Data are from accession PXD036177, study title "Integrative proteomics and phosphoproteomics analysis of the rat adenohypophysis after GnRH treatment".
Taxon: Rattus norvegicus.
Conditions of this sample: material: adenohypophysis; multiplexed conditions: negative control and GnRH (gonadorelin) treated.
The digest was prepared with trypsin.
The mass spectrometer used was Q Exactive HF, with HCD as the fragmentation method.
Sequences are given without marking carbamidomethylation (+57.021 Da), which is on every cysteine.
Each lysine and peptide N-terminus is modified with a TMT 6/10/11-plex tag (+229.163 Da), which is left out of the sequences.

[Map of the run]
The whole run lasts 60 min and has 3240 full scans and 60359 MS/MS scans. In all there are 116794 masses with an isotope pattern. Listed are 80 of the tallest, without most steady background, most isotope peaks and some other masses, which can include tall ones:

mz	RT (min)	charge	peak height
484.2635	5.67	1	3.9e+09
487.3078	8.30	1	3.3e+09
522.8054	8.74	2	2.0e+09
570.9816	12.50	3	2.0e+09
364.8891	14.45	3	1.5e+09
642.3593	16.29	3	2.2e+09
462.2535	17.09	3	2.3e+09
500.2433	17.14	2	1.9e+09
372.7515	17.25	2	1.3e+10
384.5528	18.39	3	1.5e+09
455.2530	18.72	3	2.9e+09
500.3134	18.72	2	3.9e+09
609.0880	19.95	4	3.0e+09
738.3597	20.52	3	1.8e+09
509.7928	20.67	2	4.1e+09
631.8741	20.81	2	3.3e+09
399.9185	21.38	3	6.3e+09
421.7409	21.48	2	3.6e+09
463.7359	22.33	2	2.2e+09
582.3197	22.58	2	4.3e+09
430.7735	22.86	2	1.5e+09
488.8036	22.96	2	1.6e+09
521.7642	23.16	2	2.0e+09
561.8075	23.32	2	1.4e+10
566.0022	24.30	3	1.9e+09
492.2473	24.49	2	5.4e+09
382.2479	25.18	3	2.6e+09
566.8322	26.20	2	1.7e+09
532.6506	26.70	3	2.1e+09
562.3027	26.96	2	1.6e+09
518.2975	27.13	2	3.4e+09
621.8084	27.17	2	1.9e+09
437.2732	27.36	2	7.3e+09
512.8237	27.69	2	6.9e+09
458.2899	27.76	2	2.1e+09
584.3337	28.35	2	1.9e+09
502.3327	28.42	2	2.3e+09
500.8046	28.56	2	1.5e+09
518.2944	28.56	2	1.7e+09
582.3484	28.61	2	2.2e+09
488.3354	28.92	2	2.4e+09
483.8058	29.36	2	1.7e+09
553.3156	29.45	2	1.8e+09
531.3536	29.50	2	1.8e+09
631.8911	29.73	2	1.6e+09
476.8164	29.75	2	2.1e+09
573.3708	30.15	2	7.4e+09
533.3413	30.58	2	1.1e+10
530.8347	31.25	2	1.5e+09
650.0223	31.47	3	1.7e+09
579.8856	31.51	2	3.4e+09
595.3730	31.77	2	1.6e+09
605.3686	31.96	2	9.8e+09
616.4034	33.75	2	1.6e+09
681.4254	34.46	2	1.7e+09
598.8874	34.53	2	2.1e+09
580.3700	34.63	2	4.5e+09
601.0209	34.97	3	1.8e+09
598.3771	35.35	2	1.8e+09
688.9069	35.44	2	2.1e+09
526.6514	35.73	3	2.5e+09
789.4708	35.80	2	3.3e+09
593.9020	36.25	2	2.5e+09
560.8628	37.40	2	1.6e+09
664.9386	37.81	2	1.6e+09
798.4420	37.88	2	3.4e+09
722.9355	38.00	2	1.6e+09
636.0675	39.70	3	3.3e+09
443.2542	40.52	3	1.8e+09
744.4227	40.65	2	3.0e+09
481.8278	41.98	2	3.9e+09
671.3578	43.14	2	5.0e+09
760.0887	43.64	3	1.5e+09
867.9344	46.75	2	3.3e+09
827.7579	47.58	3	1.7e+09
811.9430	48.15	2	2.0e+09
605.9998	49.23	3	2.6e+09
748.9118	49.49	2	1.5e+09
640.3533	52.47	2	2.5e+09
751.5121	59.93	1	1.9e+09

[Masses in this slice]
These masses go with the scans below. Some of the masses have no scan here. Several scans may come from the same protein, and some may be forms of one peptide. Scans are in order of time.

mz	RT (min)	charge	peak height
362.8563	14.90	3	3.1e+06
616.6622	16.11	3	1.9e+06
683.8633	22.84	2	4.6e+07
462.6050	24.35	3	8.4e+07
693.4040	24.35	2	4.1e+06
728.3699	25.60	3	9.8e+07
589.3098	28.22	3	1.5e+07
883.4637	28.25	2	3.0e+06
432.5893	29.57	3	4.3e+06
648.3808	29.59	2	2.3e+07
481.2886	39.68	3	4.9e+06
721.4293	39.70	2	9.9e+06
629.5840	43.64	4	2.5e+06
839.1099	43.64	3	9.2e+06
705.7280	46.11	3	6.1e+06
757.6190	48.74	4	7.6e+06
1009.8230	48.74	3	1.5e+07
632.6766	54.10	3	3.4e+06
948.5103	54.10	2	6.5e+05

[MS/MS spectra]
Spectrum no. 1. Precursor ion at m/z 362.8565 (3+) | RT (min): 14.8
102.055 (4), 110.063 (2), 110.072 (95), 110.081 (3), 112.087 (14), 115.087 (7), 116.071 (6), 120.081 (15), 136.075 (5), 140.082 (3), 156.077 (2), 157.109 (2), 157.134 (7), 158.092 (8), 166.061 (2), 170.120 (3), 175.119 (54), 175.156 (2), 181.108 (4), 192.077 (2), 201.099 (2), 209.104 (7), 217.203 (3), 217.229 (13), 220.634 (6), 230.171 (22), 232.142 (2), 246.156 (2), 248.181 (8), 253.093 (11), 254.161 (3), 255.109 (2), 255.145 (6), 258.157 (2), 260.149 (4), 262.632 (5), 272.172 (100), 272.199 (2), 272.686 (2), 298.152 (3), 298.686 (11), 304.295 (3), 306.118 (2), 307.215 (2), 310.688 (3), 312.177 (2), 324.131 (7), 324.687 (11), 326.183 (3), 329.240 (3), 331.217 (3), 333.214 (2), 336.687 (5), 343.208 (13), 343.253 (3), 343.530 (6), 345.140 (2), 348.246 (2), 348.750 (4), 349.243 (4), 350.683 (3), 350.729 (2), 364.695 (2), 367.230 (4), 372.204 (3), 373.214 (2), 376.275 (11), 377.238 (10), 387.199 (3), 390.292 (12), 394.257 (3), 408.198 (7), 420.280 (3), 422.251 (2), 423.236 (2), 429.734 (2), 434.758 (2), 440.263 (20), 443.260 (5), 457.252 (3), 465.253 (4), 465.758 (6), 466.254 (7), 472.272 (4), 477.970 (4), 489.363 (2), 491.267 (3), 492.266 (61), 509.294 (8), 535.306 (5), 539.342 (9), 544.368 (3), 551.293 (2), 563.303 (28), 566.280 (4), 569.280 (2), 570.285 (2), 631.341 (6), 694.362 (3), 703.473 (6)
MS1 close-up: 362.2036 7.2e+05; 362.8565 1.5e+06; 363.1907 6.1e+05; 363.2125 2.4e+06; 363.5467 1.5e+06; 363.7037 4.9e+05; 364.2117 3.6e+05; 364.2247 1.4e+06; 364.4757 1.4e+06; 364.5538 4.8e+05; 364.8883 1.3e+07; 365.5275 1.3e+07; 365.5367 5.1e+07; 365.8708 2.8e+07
Possible identities:
1. FDAHDPR: almost certain
Assignments: 175.119 y1, 272.172 y2, 387.199 y3, 262.632 y4^2, 298.152 y5^2, 377.238 b1, 492.266 b2, 563.303 b3, 350.683 b4^2, 408.198 b5^2, 157.109 y1-H2O, 158.092 y1-NH3, 254.161 y2-H2O, 255.145 y2-NH3, 349.243 a1, 535.306 a3, 181.108 int. AH-CO, 209.104 int. AH, 253.093 int. HD, 324.131 int. DAH, 110.072 H immonium, 112.087 R-NH3 immonium, 120.081 F immonium, 230.171 tag ion

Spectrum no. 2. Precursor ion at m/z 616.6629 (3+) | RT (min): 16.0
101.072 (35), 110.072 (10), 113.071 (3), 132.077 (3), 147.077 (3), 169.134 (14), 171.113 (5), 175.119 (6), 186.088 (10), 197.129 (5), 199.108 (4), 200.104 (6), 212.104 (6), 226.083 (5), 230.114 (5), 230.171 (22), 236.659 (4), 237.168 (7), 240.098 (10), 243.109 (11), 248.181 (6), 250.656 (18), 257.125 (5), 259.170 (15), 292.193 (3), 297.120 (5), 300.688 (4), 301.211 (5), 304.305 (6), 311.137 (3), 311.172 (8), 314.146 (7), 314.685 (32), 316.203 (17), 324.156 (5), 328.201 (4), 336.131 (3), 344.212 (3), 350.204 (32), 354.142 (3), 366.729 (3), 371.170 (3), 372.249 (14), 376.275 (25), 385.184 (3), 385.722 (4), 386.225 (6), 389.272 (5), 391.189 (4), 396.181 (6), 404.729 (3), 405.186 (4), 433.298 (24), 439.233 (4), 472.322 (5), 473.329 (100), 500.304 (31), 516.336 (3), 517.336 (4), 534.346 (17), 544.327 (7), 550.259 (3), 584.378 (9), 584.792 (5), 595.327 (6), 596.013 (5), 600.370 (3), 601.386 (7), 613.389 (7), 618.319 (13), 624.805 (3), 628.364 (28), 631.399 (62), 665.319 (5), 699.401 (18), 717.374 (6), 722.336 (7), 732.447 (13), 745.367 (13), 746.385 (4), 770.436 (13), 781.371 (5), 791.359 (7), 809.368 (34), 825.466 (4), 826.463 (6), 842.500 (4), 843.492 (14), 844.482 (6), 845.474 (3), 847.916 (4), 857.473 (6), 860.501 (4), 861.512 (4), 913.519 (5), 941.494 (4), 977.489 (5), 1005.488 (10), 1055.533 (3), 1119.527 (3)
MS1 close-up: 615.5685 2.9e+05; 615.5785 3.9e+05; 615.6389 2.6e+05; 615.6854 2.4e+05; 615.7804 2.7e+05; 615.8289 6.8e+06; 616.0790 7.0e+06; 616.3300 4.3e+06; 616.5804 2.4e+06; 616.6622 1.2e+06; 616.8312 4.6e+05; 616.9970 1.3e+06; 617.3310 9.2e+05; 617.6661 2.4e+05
Possible identities:
1. NSSM(+15.99)GSPVNQQPK: almost certain
Assignments: 376.275 y1, 473.329 y2, 237.168 y2^2, 601.386 y3, 843.492 y5, 344.212 b1, 665.319 b4, 722.336 b5, 809.368 b6, 1005.488 b8, 1119.527 b9, 826.463 y5-NH3, 745.367 b6-CH4SO, 791.359 b6-H2O, 941.494 b8-CH4SO, 1055.533 b9-CH4SO, 781.371 a6, 977.489 a8, 595.327 parent-CH4SO^3, 311.172 int. PVN, 371.170 int. NQQ, 439.233 int. PVNQ, 101.072 Q immonium, 230.171 tag ion
Further peaks fit a co-eluting peptide: AAQQAASSSGQGQQAQTPTGK, charge 4, m/z 615.83; its peaks: 433.298 y2, 500.304 b3, 534.346 y3, 628.364 b4, 631.399 y4, 699.401 b5, 732.447 y5, 770.436 b6, 857.473 b7, 860.501 y6

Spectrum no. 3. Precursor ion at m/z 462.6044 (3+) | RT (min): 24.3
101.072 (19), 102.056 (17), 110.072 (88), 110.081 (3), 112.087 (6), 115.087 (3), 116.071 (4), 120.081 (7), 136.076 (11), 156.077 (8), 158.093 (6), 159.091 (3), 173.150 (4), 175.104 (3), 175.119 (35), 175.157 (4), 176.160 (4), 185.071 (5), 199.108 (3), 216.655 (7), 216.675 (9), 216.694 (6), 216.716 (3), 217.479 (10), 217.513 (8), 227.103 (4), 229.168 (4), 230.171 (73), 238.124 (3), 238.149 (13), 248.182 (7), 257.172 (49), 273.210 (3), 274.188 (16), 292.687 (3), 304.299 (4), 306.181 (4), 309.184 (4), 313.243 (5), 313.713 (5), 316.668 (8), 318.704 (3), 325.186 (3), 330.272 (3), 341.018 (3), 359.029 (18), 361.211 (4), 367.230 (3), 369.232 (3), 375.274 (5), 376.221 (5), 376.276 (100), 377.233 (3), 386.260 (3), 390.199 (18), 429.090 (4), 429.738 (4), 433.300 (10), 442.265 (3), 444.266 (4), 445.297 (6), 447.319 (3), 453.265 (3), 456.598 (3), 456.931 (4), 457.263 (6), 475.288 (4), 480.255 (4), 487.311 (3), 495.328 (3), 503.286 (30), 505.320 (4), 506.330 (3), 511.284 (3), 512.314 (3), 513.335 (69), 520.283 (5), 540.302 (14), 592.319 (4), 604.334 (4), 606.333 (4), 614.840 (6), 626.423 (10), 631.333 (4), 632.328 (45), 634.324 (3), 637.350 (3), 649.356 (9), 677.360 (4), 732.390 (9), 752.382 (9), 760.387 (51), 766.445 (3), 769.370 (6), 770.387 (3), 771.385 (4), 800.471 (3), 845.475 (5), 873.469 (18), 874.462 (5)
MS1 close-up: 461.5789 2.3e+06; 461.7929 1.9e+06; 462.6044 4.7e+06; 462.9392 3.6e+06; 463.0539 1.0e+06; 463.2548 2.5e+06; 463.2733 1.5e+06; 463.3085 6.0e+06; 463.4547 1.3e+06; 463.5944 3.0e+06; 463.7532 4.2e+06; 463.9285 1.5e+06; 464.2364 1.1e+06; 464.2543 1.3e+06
Possible identities:
1. CIEQLHK: almost certain
Assignments: 376.276 y1, 513.335 y2, 257.172 y2^2, 626.423 y3, 313.713 y3^2, 442.265 y5^2, 390.199 b1, 503.286 b2, 632.328 b3, 760.387 b4, 873.469 b5, 495.328 y2-H2O, 369.232 y4-NH3^2, 475.288 a2, 604.334 a3, 732.390 a4, 845.475 a5, 456.598 parent-H2O^3, 456.931 parent-NH3^3, 101.072 Q immonium, 102.056 E immonium, 110.072 H immonium, 230.171 tag ion, 457.263 parent-NH3^3 M+1

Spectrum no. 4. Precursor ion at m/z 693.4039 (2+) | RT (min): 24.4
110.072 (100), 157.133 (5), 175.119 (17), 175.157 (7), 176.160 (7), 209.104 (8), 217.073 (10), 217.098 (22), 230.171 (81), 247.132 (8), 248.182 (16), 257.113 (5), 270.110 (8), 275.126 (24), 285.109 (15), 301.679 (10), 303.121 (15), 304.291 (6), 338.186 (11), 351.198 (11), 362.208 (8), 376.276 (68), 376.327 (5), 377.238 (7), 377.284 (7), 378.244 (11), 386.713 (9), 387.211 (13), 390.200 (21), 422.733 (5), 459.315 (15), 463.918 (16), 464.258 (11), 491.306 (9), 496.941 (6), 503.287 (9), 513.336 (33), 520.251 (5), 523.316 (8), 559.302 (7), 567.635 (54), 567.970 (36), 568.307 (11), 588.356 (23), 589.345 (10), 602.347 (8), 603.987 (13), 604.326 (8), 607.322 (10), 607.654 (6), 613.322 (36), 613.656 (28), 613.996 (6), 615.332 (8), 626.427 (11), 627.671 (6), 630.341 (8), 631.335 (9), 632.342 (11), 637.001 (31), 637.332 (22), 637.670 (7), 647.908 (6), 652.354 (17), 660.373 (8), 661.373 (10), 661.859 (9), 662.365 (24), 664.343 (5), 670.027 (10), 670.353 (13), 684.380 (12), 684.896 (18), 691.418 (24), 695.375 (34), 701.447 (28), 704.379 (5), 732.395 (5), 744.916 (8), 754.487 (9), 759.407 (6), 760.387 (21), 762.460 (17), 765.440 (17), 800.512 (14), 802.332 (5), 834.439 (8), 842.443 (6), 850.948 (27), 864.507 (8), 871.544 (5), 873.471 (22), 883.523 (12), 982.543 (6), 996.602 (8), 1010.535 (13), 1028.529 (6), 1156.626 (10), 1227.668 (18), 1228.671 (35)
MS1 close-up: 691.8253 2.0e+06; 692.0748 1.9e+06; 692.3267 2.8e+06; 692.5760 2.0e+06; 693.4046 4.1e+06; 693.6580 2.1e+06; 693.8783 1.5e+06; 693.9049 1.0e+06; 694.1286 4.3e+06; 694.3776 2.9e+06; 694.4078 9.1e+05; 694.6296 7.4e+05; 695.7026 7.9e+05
Same neutral mass as scan 3, in a different charge state and at about the same time. The peaks in common include that scan's b1, b2, b4, b5, y1, y2 and y3.
Possible identities:
1. CIEQLHK: almost certain
Assignments: 376.276 y1, 513.336 y2, 626.427 y3, 754.487 y4, 883.523 y5, 996.602 y6, 390.200 b1, 503.287 b2, 760.387 b4, 873.471 b5, 1010.535 b6, 362.208 a1, 604.326 a3, 732.395 a4, 982.543 a6, 684.896 parent-NH3^2, 110.072 H immonium, 230.171 tag ion

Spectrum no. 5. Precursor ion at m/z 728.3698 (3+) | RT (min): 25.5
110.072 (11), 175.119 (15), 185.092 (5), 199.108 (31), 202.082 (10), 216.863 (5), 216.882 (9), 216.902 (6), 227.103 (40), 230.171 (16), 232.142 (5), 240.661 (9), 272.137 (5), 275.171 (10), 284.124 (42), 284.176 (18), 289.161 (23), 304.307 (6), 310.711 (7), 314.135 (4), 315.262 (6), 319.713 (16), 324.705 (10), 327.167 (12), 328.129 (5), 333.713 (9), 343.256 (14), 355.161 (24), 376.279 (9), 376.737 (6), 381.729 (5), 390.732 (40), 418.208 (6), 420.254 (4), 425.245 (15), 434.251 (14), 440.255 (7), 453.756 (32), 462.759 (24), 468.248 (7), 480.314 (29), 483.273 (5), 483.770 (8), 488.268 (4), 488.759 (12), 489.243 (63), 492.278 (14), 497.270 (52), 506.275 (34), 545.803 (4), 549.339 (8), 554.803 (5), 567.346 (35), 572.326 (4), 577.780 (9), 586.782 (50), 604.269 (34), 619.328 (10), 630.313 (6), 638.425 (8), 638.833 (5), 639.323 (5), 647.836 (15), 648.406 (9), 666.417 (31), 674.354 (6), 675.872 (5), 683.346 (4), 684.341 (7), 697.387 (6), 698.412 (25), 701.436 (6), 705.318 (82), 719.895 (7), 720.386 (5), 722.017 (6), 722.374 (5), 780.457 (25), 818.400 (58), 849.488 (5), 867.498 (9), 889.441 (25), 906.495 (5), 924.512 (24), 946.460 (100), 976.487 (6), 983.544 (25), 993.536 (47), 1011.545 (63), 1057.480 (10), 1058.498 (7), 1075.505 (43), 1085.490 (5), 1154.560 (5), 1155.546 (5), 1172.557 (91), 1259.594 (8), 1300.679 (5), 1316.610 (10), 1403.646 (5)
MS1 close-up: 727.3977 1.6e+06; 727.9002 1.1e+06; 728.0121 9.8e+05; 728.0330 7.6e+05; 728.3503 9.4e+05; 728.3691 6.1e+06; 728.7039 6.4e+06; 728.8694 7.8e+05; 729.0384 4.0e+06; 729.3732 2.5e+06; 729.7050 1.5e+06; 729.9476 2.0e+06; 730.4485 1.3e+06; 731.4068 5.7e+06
Possible identities:
1. IHSVNSGSPEGALTDAENR: almost certain
Assignments: 175.119 y1, 289.161 y2, 418.208 y3, 489.243 y4, 604.269 y5, 705.318 y6, 818.400 y7, 889.441 y8, 946.460 y9, 1075.505 y10, 1172.557 y11, 586.782 y11^2, 1259.594 y12, 1316.610 y13, 1403.646 y14, 343.256 b1, 480.314 b2, 240.661 b2^2, 567.346 b3, 284.176 b3^2, 666.417 b4, 333.713 b4^2, 780.457 b5, 390.732 b5^2, 867.498 b6, 434.251 b6^2, 924.512 b7, 462.759 b7^2, 1011.545 b8, 506.275 b8^2, 554.803 b9^2, 619.328 b10^2, 647.836 b11^2, 683.346 b12^2, 272.137 y2-NH3, 577.780 y11-H2O^2, 549.339 b3-H2O, 275.171 b3-H2O^2, 648.406 b4-H2O, 324.705 b4-H2O^2, 381.729 b5-H2O^2, 849.488 b6-H2O, 425.245 b6-H2O^2, 906.495 b7-H2O, 453.756 b7-H2O^2, 993.536 b8-H2O, 497.270 b8-H2O^2, 545.803 b9-H2O^2, 638.833 b11-H2O^2, 639.323 b11-NH3^2, 674.354 b12-H2O^2, 315.262 a1, 983.544 a8, 722.374 parent-H2O^3, 185.092 int. SP, 199.108 int. PE-CO, 202.082 int. NS, 227.103 int. PE, 284.124 int. PEG, 314.135 int. SPE, 355.161 int. PEGA, 468.248 int. PEGAL, 110.072 H immonium, 230.171 tag ion

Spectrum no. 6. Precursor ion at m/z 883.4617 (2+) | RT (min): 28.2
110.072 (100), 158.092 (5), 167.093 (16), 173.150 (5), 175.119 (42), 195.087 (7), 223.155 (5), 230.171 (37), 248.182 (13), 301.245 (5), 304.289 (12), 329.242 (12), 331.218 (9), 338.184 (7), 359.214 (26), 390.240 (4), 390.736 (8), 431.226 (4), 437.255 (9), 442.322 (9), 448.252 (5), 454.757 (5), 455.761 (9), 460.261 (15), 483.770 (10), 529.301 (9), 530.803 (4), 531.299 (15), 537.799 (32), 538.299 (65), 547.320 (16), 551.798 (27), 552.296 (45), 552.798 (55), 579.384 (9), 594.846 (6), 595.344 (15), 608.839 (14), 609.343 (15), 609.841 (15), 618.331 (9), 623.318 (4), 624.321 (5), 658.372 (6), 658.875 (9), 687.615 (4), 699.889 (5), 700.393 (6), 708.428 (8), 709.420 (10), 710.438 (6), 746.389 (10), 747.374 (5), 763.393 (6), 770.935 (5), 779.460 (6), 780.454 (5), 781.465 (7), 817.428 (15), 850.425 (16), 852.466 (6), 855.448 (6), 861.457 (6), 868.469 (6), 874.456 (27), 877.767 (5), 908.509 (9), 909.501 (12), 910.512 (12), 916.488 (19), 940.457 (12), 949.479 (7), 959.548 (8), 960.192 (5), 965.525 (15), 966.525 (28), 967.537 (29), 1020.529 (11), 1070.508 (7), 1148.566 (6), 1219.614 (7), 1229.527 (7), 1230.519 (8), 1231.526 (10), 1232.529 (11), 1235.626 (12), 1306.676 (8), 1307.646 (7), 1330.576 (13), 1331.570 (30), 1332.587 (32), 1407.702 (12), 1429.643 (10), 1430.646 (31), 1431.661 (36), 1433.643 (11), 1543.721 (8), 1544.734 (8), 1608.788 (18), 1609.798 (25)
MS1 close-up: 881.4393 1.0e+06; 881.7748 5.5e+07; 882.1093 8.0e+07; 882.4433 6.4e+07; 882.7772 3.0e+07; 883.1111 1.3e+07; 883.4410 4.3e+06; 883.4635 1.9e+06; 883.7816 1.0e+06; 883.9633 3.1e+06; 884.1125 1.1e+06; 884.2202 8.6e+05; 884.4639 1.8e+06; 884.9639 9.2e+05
Possible identities:
1. ETASQAVSSEVSSVR: almost certain
Assignments: 175.119 y1, 448.252 y4, 547.320 y5, 763.393 y7, 850.425 y8, 1020.529 y10, 1235.626 y12, 1306.676 y13, 1407.702 y14, 359.214 b1, 460.261 b2, 531.299 b3, 618.331 b4, 746.389 b5, 817.428 b6, 916.488 b7, 1219.614 b10, 158.092 y1-NH3, 431.226 y4-NH3, 331.218 a1, 874.456 parent-H2O^2, 230.171 tag ion

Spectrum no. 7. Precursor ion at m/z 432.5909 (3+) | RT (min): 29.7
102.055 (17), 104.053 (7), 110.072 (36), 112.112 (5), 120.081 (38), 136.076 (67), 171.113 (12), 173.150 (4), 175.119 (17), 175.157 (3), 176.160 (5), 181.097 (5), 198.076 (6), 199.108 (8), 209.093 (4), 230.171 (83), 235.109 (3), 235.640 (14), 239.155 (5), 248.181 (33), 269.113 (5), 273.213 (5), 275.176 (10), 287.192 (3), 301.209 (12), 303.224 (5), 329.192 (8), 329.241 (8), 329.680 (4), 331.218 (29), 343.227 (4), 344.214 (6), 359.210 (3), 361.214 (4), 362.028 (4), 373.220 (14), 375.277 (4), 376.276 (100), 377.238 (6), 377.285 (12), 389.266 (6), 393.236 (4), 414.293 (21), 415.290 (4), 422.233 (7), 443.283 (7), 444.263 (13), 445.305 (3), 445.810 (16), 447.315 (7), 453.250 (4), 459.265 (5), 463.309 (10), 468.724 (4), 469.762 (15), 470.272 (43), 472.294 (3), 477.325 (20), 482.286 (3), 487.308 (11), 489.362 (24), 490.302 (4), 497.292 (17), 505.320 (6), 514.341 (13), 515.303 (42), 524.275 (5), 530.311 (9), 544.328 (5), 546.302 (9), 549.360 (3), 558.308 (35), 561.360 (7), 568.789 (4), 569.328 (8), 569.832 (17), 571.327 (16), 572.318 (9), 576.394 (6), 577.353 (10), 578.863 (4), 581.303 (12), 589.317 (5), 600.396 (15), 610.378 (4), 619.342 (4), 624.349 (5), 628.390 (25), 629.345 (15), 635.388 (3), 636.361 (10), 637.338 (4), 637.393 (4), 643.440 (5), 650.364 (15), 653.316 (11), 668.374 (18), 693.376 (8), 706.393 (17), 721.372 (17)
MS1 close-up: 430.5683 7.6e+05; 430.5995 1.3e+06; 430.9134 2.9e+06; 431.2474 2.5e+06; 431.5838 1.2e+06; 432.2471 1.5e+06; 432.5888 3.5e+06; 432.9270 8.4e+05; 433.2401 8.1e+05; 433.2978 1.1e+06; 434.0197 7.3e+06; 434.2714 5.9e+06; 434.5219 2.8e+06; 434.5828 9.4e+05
Possible identities:
1. TPSLPTPPTR: almost certain
Assignments: 175.119 y1, 373.220 y3, 470.272 y4, 235.640 y4^2, 571.327 y5, 668.374 y6, 331.218 b1, 515.303 b3, 628.390 b4, 453.250 y4-NH3, 650.364 y6-H2O, 497.292 b3-H2O, 610.378 b4-H2O, 303.224 a1, 487.308 a3, 600.396 a4, 230.171 tag ion

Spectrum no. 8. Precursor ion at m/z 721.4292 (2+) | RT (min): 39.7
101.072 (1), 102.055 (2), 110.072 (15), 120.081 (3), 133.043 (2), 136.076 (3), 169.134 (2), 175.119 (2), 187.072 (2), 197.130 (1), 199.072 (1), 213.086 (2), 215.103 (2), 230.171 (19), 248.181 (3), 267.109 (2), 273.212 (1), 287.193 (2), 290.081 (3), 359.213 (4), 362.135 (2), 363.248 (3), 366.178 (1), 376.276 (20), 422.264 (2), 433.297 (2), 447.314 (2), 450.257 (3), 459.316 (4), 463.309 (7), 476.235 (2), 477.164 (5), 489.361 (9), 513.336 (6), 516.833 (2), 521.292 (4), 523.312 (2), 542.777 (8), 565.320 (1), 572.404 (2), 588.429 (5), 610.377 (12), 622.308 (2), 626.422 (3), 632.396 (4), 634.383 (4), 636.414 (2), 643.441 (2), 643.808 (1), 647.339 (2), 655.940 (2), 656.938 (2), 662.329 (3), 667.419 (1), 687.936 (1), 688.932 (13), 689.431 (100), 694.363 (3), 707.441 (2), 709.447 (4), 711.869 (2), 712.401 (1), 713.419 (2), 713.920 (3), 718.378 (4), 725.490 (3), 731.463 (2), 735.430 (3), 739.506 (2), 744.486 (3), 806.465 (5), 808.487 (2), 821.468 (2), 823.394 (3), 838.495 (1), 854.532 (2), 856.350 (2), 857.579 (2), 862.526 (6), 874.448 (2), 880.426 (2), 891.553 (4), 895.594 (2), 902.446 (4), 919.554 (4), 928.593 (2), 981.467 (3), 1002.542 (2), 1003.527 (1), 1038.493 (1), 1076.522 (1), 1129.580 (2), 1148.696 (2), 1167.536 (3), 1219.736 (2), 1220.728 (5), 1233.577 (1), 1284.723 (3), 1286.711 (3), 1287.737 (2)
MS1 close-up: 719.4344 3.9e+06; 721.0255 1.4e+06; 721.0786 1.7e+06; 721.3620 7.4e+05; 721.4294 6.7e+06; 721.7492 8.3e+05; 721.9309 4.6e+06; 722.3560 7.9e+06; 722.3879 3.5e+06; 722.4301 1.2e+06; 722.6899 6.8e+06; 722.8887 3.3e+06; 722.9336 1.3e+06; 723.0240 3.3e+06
Possible identities:
1. GYALTAIM(+15.99)K: more likely than not
2. GYAITALM(+15.99)K: less likely
Mass alone cannot separate the I and L versions.
Assignments for the first candidate: 376.276 y1, 523.312 y2, 707.441 y4, 808.487 y5, 287.193 b1, 450.257 b2, 521.292 b3, 634.383 b4, 735.430 b5, 806.465 b6, 919.554 b7, 459.316 y2-CH4SO, 572.404 y3-CH4SO, 643.441 y4-CH4SO, 744.486 y5-CH4SO, 422.264 a2, 891.553 a7, 689.431 parent-CH4SO^2, 136.076 Y immonium, 230.171 tag ion
Further peaks fit a co-eluting peptide: TSFEEGTGECEVFSK, charge 3, m/z 722.36; its peaks: 463.309 y2, 565.320 b3, 610.377 y3, 694.363 b4, 709.447 y4, 838.495 y5, 880.426 b6, 1038.493 b8, 1167.536 b9

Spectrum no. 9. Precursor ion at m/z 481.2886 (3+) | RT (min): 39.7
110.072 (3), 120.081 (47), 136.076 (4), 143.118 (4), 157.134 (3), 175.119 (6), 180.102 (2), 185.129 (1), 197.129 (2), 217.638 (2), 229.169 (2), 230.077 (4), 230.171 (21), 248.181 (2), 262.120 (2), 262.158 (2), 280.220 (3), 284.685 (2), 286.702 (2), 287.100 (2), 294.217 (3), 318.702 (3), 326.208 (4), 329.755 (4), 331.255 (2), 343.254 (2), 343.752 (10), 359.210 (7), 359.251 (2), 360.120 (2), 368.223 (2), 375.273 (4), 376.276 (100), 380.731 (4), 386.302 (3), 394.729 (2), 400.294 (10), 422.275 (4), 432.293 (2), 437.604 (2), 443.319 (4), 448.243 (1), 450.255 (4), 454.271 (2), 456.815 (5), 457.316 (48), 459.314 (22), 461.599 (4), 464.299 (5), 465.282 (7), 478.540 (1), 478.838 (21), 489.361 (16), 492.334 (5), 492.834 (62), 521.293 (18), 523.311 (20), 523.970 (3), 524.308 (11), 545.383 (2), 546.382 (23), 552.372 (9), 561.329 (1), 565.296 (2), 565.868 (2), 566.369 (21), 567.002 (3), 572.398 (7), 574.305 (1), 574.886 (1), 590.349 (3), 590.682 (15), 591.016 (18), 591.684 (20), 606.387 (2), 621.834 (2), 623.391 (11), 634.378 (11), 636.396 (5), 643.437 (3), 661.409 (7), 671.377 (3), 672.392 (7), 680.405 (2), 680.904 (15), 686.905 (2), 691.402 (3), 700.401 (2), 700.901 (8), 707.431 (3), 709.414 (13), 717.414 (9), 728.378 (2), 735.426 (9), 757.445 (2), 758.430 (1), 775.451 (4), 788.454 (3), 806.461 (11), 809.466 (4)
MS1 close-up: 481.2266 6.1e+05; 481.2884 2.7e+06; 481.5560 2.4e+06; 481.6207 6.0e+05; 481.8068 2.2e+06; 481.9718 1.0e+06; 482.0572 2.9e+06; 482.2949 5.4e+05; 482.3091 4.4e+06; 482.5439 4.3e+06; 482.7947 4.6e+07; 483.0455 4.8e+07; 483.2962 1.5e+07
Possible identities:
1. GYALTAIM(+15.99)K: highly likely
2. GYAITALM(+15.99)K: less likely
Mass alone cannot separate the I and L versions.
Assignments for the first candidate: 376.276 y1, 523.311 y2, 262.158 y2^2, 636.396 y3, 318.702 y3^2, 707.431 y4, 450.255 b2, 521.293 b3, 634.378 b4, 735.426 b5, 806.461 b6, 359.251 y1-NH3, 459.314 y2-CH4SO, 572.398 y3-CH4SO, 286.702 y3-CH4SO^2, 643.437 y4-CH4SO, 717.414 b5-H2O, 788.454 b6-H2O, 136.076 Y immonium, 230.171 tag ion

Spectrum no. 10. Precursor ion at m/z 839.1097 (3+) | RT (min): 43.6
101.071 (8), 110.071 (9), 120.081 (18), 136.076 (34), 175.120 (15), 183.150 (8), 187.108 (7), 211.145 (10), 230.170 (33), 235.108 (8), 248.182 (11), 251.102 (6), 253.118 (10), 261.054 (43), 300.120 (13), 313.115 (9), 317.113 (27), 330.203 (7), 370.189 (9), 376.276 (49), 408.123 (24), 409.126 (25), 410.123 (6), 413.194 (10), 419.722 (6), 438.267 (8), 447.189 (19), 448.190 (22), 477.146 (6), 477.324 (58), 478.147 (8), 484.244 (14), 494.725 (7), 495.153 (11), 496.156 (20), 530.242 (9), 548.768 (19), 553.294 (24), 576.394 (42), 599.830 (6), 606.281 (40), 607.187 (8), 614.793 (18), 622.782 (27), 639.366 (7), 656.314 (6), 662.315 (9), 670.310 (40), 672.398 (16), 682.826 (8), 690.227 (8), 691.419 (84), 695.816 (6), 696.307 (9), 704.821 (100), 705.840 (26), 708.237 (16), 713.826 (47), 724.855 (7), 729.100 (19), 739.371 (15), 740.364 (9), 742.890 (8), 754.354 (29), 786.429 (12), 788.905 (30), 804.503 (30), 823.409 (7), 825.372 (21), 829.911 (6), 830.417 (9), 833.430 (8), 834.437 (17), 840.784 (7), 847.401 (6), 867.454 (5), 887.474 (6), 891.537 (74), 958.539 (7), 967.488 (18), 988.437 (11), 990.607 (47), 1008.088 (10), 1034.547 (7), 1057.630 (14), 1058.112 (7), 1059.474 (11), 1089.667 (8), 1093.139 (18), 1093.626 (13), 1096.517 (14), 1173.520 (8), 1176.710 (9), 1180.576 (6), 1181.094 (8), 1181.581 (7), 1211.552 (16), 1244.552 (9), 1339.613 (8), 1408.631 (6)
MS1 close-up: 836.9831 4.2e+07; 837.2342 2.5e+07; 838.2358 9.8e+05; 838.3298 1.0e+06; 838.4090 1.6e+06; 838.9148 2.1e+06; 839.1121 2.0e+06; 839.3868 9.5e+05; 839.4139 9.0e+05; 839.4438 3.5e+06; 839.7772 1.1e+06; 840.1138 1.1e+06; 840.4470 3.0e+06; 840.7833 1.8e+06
Possible identities:
1. AHDWVEEDQSVVSIDVTK: almost certain
Assignments: 376.276 y1, 477.324 y2, 576.394 y3, 691.419 y4, 804.503 y5, 891.537 y6, 990.607 y7, 1089.667 y8, 1176.710 y9, 438.267 b2, 553.294 b3, 739.371 b4, 370.189 b4^2, 419.722 b5^2, 967.488 b6, 484.244 b6^2, 1096.517 b7, 548.768 b7^2, 1211.552 b8, 606.281 b8^2, 1339.613 b9, 670.310 b9^2, 713.826 b10^2, 1408.631 b10-H2O, 704.821 b10-H2O^2, 754.354 b11-H2O^2, 847.401 b13-H2O^2, 833.430 parent-NH3^3, 187.108 int. SV, 101.071 Q immonium, 110.071 H immonium, 230.170 tag ion

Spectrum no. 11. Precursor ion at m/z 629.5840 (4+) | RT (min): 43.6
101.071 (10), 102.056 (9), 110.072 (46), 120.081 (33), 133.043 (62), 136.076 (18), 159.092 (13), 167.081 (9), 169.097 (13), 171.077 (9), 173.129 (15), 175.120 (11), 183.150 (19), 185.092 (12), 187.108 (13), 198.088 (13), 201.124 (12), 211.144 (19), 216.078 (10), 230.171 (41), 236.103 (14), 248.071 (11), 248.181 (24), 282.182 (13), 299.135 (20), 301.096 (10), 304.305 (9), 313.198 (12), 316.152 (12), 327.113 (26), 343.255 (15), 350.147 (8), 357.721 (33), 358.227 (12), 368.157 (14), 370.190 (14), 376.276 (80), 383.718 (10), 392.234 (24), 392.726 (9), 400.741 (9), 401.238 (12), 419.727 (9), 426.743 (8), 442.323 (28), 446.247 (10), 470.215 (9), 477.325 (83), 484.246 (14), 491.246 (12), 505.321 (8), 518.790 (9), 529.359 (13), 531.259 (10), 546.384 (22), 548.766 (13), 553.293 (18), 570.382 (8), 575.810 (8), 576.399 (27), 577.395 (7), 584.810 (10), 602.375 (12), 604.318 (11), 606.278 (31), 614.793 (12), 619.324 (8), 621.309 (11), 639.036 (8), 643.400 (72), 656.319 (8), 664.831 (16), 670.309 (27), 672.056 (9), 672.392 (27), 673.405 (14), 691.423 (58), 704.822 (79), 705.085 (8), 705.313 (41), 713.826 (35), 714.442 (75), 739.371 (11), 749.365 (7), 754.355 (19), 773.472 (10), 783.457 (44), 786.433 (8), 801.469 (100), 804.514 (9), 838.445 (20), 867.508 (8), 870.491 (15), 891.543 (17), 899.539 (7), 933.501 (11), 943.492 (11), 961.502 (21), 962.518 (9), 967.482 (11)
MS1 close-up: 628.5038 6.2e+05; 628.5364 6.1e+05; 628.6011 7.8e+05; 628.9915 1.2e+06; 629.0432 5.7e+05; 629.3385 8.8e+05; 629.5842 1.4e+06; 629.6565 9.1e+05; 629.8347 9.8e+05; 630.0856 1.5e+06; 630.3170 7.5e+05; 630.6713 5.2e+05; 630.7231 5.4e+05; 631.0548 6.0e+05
Same neutral mass as scan 10, at another charge and at about the same time. Shared peaks include that scan's b9^2, b10^2, y1, y2, y3, y4, y5 and y6.
Possible identities:
1. AHDWVEEDQSVVSIDVTK: almost certain
Assignments: 376.276 y1, 477.325 y2, 576.399 y3, 691.423 y4, 804.514 y5, 891.543 y6, 553.293 b3, 739.371 b4, 370.190 b4^2, 838.445 b5, 419.727 b5^2, 967.482 b6, 484.246 b6^2, 548.766 b7^2, 606.278 b8^2, 670.309 b9^2, 713.826 b10^2, 673.405 y4-H2O, 704.822 b10-H2O^2, 705.313 b10-NH3^2, 754.355 b11-H2O^2, 316.152 int. SID, 101.071 Q immonium, 102.056 E immonium, 110.072 H immonium, 159.092 W immonium, 230.171 tag ion

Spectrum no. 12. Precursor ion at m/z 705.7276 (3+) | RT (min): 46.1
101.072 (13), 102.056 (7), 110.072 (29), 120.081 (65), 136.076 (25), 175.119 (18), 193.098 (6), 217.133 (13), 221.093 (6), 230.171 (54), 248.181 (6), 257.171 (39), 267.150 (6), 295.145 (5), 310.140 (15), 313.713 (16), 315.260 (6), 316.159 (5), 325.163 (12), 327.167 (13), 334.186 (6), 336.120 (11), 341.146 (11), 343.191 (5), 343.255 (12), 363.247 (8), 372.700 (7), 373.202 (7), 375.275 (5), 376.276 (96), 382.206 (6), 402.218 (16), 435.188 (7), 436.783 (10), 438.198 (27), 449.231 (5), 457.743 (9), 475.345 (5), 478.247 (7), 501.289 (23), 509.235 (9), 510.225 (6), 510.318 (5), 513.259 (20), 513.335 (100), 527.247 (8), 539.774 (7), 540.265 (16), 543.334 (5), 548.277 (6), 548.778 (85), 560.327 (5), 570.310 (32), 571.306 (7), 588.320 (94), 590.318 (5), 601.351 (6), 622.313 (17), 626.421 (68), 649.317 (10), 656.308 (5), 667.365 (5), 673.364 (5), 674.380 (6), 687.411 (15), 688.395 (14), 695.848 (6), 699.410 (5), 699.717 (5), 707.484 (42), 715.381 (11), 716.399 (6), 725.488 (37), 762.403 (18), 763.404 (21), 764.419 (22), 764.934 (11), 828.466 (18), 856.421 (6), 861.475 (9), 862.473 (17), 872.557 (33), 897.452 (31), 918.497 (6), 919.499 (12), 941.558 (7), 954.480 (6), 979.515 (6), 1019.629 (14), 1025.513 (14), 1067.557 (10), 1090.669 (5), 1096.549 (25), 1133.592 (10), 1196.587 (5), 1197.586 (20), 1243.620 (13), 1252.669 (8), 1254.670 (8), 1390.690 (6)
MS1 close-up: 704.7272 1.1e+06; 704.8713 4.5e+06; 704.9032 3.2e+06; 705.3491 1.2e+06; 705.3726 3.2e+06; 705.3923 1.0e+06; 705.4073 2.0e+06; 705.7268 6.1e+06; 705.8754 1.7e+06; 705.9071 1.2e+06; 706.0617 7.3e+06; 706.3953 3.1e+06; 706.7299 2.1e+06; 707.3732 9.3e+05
Possible identities:
1. GDVSPPDQAFFVLHK: almost certain
Assignments: 376.276 y1, 513.335 y2, 257.171 y2^2, 626.421 y3, 313.713 y3^2, 725.488 y4, 363.247 y4^2, 872.557 y5, 436.783 y5^2, 1019.629 y6, 510.318 y6^2, 1090.669 y7, 402.218 b2, 501.289 b3, 588.320 b4, 897.452 b7, 1025.513 b8, 1096.549 b9, 1243.620 b10, 1390.690 b11, 601.351 y8-NH3^2, 570.310 b4-H2O, 560.327 a4, 699.717 parent-H2O^3, 267.150 int. FF-CO, 295.145 int. FF, 310.140 int. PPD, 341.146 int. PDQ, 438.198 int. PPDQ, 509.235 int. PPDQA, 656.308 int. PPDQAF, 101.072 Q immonium, 110.072 H immonium, 120.081 F immonium, 230.171 tag ion

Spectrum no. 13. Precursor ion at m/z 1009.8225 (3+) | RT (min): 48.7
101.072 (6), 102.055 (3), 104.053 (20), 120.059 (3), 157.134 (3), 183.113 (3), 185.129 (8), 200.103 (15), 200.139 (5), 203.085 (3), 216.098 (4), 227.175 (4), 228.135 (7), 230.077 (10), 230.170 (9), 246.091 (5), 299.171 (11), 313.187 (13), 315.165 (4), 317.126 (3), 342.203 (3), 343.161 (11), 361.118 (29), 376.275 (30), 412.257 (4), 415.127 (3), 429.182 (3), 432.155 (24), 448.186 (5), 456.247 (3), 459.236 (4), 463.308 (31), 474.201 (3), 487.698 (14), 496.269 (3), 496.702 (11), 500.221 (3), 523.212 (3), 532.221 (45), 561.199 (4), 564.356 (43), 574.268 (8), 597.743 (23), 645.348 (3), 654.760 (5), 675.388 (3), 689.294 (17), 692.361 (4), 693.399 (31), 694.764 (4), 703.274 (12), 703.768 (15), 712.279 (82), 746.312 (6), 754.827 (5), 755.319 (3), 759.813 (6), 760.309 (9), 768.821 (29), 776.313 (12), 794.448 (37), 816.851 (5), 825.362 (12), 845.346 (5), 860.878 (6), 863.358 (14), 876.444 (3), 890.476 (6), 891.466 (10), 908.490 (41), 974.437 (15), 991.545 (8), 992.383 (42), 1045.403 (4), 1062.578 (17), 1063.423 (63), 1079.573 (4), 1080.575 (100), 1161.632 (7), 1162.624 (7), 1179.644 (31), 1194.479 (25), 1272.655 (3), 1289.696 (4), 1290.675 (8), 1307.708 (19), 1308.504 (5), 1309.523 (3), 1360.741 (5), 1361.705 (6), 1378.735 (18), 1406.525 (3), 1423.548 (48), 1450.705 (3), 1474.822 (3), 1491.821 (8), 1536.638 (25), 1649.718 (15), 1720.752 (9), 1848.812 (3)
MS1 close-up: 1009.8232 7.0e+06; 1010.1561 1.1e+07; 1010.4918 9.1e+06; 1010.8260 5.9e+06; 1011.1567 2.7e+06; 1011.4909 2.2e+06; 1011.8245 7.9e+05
Possible identities:
1. NDDDSSEAMNDILAQVATNTETSK: almost certain
Assignments: 376.275 y1, 463.308 y2, 564.356 y3, 693.399 y4, 794.448 y5, 908.490 y6, 1080.575 y8, 1179.644 y9, 1307.708 y10, 1378.735 y11, 1491.821 y12, 459.236 b2, 574.268 b3, 689.294 b4, 863.358 b6, 1194.479 b9, 1423.548 b11, 1536.638 b12, 1649.718 b13, 1720.752 b14, 1848.812 b15, 675.388 y4-H2O, 890.476 y6-H2O, 891.466 y6-NH3, 496.269 y7-H2O^2, 1161.632 y9-H2O, 1162.624 y9-NH3, 1289.696 y10-H2O, 1290.675 y10-NH3, 645.348 y10-H2O^2, 1361.705 y11-NH3, 845.346 b6-H2O, 1406.525 b11-NH3, 157.134 int. LA-CO, 185.129 int. LA, 200.103 int. AQ, 200.139 int. QV-CO, 203.085 int. AM, 216.098 int. TN, 227.175 int. IL, 228.135 int. QV, 230.077 int. ND, 246.091 int. MN, 299.171 int. AQV, 313.187 int. LAQ, 317.126 int. AMN, 342.203 int. DIL, 343.161 int. NDI, 361.118 int. MND, 412.257 int. LAQV, 432.155 int. AMND, 456.247 int. NDIL, 474.201 int. MNDI, 101.072 Q immonium, 102.055 E immonium, 104.053 M immonium, 230.170 tag ion

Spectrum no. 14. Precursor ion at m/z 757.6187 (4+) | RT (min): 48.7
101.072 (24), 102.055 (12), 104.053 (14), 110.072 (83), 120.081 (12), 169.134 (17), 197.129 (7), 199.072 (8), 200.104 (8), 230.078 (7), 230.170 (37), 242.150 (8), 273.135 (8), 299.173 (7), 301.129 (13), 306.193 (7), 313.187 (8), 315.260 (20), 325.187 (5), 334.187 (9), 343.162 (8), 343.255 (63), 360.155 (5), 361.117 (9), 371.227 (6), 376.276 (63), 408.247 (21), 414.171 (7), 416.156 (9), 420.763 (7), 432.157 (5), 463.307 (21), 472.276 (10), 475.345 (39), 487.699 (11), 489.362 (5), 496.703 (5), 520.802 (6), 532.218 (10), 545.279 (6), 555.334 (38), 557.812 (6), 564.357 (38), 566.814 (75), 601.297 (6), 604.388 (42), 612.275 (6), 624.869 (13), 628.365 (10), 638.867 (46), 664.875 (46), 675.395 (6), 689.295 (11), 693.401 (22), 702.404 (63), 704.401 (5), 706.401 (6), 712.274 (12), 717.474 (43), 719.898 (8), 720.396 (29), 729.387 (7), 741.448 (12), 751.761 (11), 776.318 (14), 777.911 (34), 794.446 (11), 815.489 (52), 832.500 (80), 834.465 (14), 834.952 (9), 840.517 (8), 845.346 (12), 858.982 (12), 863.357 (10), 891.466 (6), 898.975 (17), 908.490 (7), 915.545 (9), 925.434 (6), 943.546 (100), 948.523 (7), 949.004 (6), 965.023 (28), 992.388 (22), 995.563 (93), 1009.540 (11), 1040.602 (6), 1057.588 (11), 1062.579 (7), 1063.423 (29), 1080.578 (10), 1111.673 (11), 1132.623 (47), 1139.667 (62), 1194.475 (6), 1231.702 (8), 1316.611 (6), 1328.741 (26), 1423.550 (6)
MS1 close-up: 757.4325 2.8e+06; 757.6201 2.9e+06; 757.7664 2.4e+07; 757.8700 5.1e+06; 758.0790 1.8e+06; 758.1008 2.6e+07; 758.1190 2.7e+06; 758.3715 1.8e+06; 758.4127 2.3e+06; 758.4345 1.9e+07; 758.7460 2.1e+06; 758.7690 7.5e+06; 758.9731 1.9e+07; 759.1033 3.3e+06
Same neutral mass as scan 13, in a different charge state and at about the same time. Recurring here: that scan's b11, y1, y2, y3, y4, y5, y6 and y8.
Possible identities:
1. NDDDSSEAMNDILAQVATNTETSK: almost certain
Assignments: 376.276 y1, 463.307 y2, 564.357 y3, 693.401 y4, 794.446 y5, 908.490 y6, 1009.540 y7, 1080.578 y8, 689.295 b4, 776.318 b5, 863.357 b6, 1194.475 b9, 1423.550 b11, 675.395 y4-H2O, 891.466 y6-NH3, 845.346 b6-H2O, 101.072 Q immonium, 102.055 E immonium, 104.053 M immonium, 230.170 tag ion
Further peaks fit a co-eluting peptide: LPDFIQPVHYDLEVK, charge 3, m/z 757.77; its peaks: 475.345 y2, 555.334 b3, 604.388 y3, 702.404 b4, 717.474 y4, 815.489 b5, 832.500 y5, 943.546 b6, 995.563 y6, 1040.602 b7, 1132.623 y7, 1139.667 b8, 1328.741 y9

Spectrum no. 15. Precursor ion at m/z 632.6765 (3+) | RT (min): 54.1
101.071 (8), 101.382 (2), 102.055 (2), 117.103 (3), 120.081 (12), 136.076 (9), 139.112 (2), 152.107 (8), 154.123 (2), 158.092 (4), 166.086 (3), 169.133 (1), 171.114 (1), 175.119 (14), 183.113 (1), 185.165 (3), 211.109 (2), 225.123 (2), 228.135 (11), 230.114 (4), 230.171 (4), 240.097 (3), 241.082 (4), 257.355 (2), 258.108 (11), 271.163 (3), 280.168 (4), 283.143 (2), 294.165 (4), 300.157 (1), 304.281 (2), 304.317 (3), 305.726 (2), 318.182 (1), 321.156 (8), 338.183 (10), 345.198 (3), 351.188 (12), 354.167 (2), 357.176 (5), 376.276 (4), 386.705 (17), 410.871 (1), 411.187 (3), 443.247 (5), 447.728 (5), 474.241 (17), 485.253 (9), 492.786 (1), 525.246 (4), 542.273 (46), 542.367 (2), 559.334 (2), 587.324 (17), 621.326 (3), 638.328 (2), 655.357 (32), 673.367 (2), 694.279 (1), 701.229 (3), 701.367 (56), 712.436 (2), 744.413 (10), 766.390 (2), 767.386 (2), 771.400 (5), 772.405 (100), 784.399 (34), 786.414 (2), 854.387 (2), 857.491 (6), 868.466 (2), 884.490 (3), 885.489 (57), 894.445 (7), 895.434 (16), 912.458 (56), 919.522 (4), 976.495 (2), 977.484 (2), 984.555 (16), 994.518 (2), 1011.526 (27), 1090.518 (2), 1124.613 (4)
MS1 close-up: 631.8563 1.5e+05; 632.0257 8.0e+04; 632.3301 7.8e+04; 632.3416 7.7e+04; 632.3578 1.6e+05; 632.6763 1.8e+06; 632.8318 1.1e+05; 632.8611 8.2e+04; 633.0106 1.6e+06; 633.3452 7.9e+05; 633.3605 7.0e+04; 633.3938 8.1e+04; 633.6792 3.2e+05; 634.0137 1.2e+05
Possible identities:
1. DEINALVQELGFYR: almost certain
Assignments: 175.119 y1, 338.183 y2, 485.253 y3, 542.273 y4, 655.357 y5, 784.399 y6, 912.458 y7, 1011.526 y8, 1124.613 y9, 345.198 b1, 474.241 b2, 587.324 b3, 701.367 b4, 772.405 b5, 885.489 b6, 984.555 b7, 158.092 y1-NH3, 321.156 y2-NH3, 525.246 y4-NH3, 638.328 y5-NH3, 766.390 y6-H2O, 894.445 y7-H2O, 895.434 y7-NH3, 447.728 y7-H2O^2, 868.466 b6-NH3, 559.334 a3, 673.367 a4, 744.413 a5, 857.491 a6, 171.114 int. LG, 228.135 int. IN, 230.114 int. QE-CO, 240.097 int. QE-H2O, 258.108 int. QE, 300.157 int. ELG, 318.182 int. LGF, 357.176 int. EIN, 101.071 Q immonium, 102.055 E immonium, 120.081 F immonium, 136.076 Y immonium, 230.171 tag ion

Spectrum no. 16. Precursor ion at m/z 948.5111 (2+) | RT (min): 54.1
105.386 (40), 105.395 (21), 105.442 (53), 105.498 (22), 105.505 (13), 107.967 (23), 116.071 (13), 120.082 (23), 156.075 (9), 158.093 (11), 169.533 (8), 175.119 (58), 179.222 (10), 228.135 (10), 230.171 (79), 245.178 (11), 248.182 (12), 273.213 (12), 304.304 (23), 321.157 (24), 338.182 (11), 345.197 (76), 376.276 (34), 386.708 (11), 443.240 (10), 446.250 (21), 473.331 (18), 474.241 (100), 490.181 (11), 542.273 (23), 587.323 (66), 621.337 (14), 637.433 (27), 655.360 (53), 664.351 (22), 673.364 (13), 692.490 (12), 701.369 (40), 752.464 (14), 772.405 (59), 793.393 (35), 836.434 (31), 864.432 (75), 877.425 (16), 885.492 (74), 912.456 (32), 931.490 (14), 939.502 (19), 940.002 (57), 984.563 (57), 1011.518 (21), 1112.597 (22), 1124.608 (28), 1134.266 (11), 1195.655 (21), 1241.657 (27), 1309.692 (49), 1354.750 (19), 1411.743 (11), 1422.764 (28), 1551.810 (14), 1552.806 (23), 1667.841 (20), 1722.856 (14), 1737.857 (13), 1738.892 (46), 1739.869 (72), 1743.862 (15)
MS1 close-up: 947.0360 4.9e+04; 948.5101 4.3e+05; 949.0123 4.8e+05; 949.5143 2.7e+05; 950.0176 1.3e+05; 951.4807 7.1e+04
Same neutral mass as scan 15, at another charge and at about the same time. The peaks in common include scan 15's b7, y1, y2, y4, y5, y7, y8 and y9.
Possible identities:
1. DEINALVQELGFYR: almost certain
Assignments: 175.119 y1, 338.182 y2, 542.273 y4, 655.360 y5, 912.456 y7, 1011.518 y8, 1124.608 y9, 1195.655 y10, 1309.692 y11, 1422.764 y12, 1551.810 y13, 345.197 b1, 474.241 b2, 587.323 b3, 701.369 b4, 772.405 b5, 885.492 b6, 984.563 b7, 1112.597 b8, 1241.657 b9, 1354.750 b10, 1411.743 b11, 158.093 y1-NH3, 321.157 y2-NH3, 446.250 a2, 939.502 parent-H2O^2, 940.002 parent-NH3^2, 228.135 int. IN, 120.082 F immonium, 230.171 tag ion, 1552.806 y13 M+1

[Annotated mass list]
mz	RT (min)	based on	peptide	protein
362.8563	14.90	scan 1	FDAHDPR	Spen
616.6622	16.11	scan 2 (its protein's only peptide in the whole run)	NSSM(+15.99)GSPVNQQPK	Fam219a (rests on one peptide)
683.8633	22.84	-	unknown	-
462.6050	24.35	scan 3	CIEQLHK	Fam114a1
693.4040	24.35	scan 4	CIEQLHK	Fam114a1
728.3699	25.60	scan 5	IHSVNSGSPEGALTDAENR	Fam114a1
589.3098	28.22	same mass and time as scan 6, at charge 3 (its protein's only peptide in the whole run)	ETASQAVSSEVSSVR	Ppp4r2 (rests on one peptide)
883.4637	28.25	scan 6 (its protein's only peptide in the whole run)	ETASQAVSSEVSSVR	Ppp4r2 (rests on one peptide)
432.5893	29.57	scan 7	TPSLPTPPTR	Microtubule-associated protein (A6HJU9)
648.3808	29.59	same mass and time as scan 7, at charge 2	TPSLPTPPTR	Microtubule-associated protein (A6HJU9)
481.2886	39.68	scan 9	GYALTAIM(+15.99)K	Ap1g1
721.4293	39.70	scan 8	GYALTAIM(+15.99)K (I or L uncertain)	Ap1g1
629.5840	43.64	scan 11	AHDWVEEDQSVVSIDVTK	Fam114a1
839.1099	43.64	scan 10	AHDWVEEDQSVVSIDVTK	Fam114a1
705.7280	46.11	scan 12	GDVSPPDQAFFVLHK	Il33
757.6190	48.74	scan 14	NDDDSSEAMNDILAQVATNTETSK	Ap1g1
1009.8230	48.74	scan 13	NDDDSSEAMNDILAQVATNTETSK	Ap1g1
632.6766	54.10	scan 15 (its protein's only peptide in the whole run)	DEINALVQELGFYR	Selenom (rests on one peptide)
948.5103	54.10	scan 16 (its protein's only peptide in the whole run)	DEINALVQELGFYR	Selenom (rests on one peptide)

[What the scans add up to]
- Scans 3, 4, 5, 10 and 11: 3 peptides of Family with sequence similarity 114, member A1 (Fam114a1, A0A8I5ZXD6). These scans cover residues 179-197, 410-427 and 476-482 of its 586 residues.
- Scans 8, 9, 13 and 14: 2 peptides of AP-1 complex subunit gamma (Ap1g1, A0A8I5Y697). These scans cover residues 287-310 and 552-560 of its 850 residues.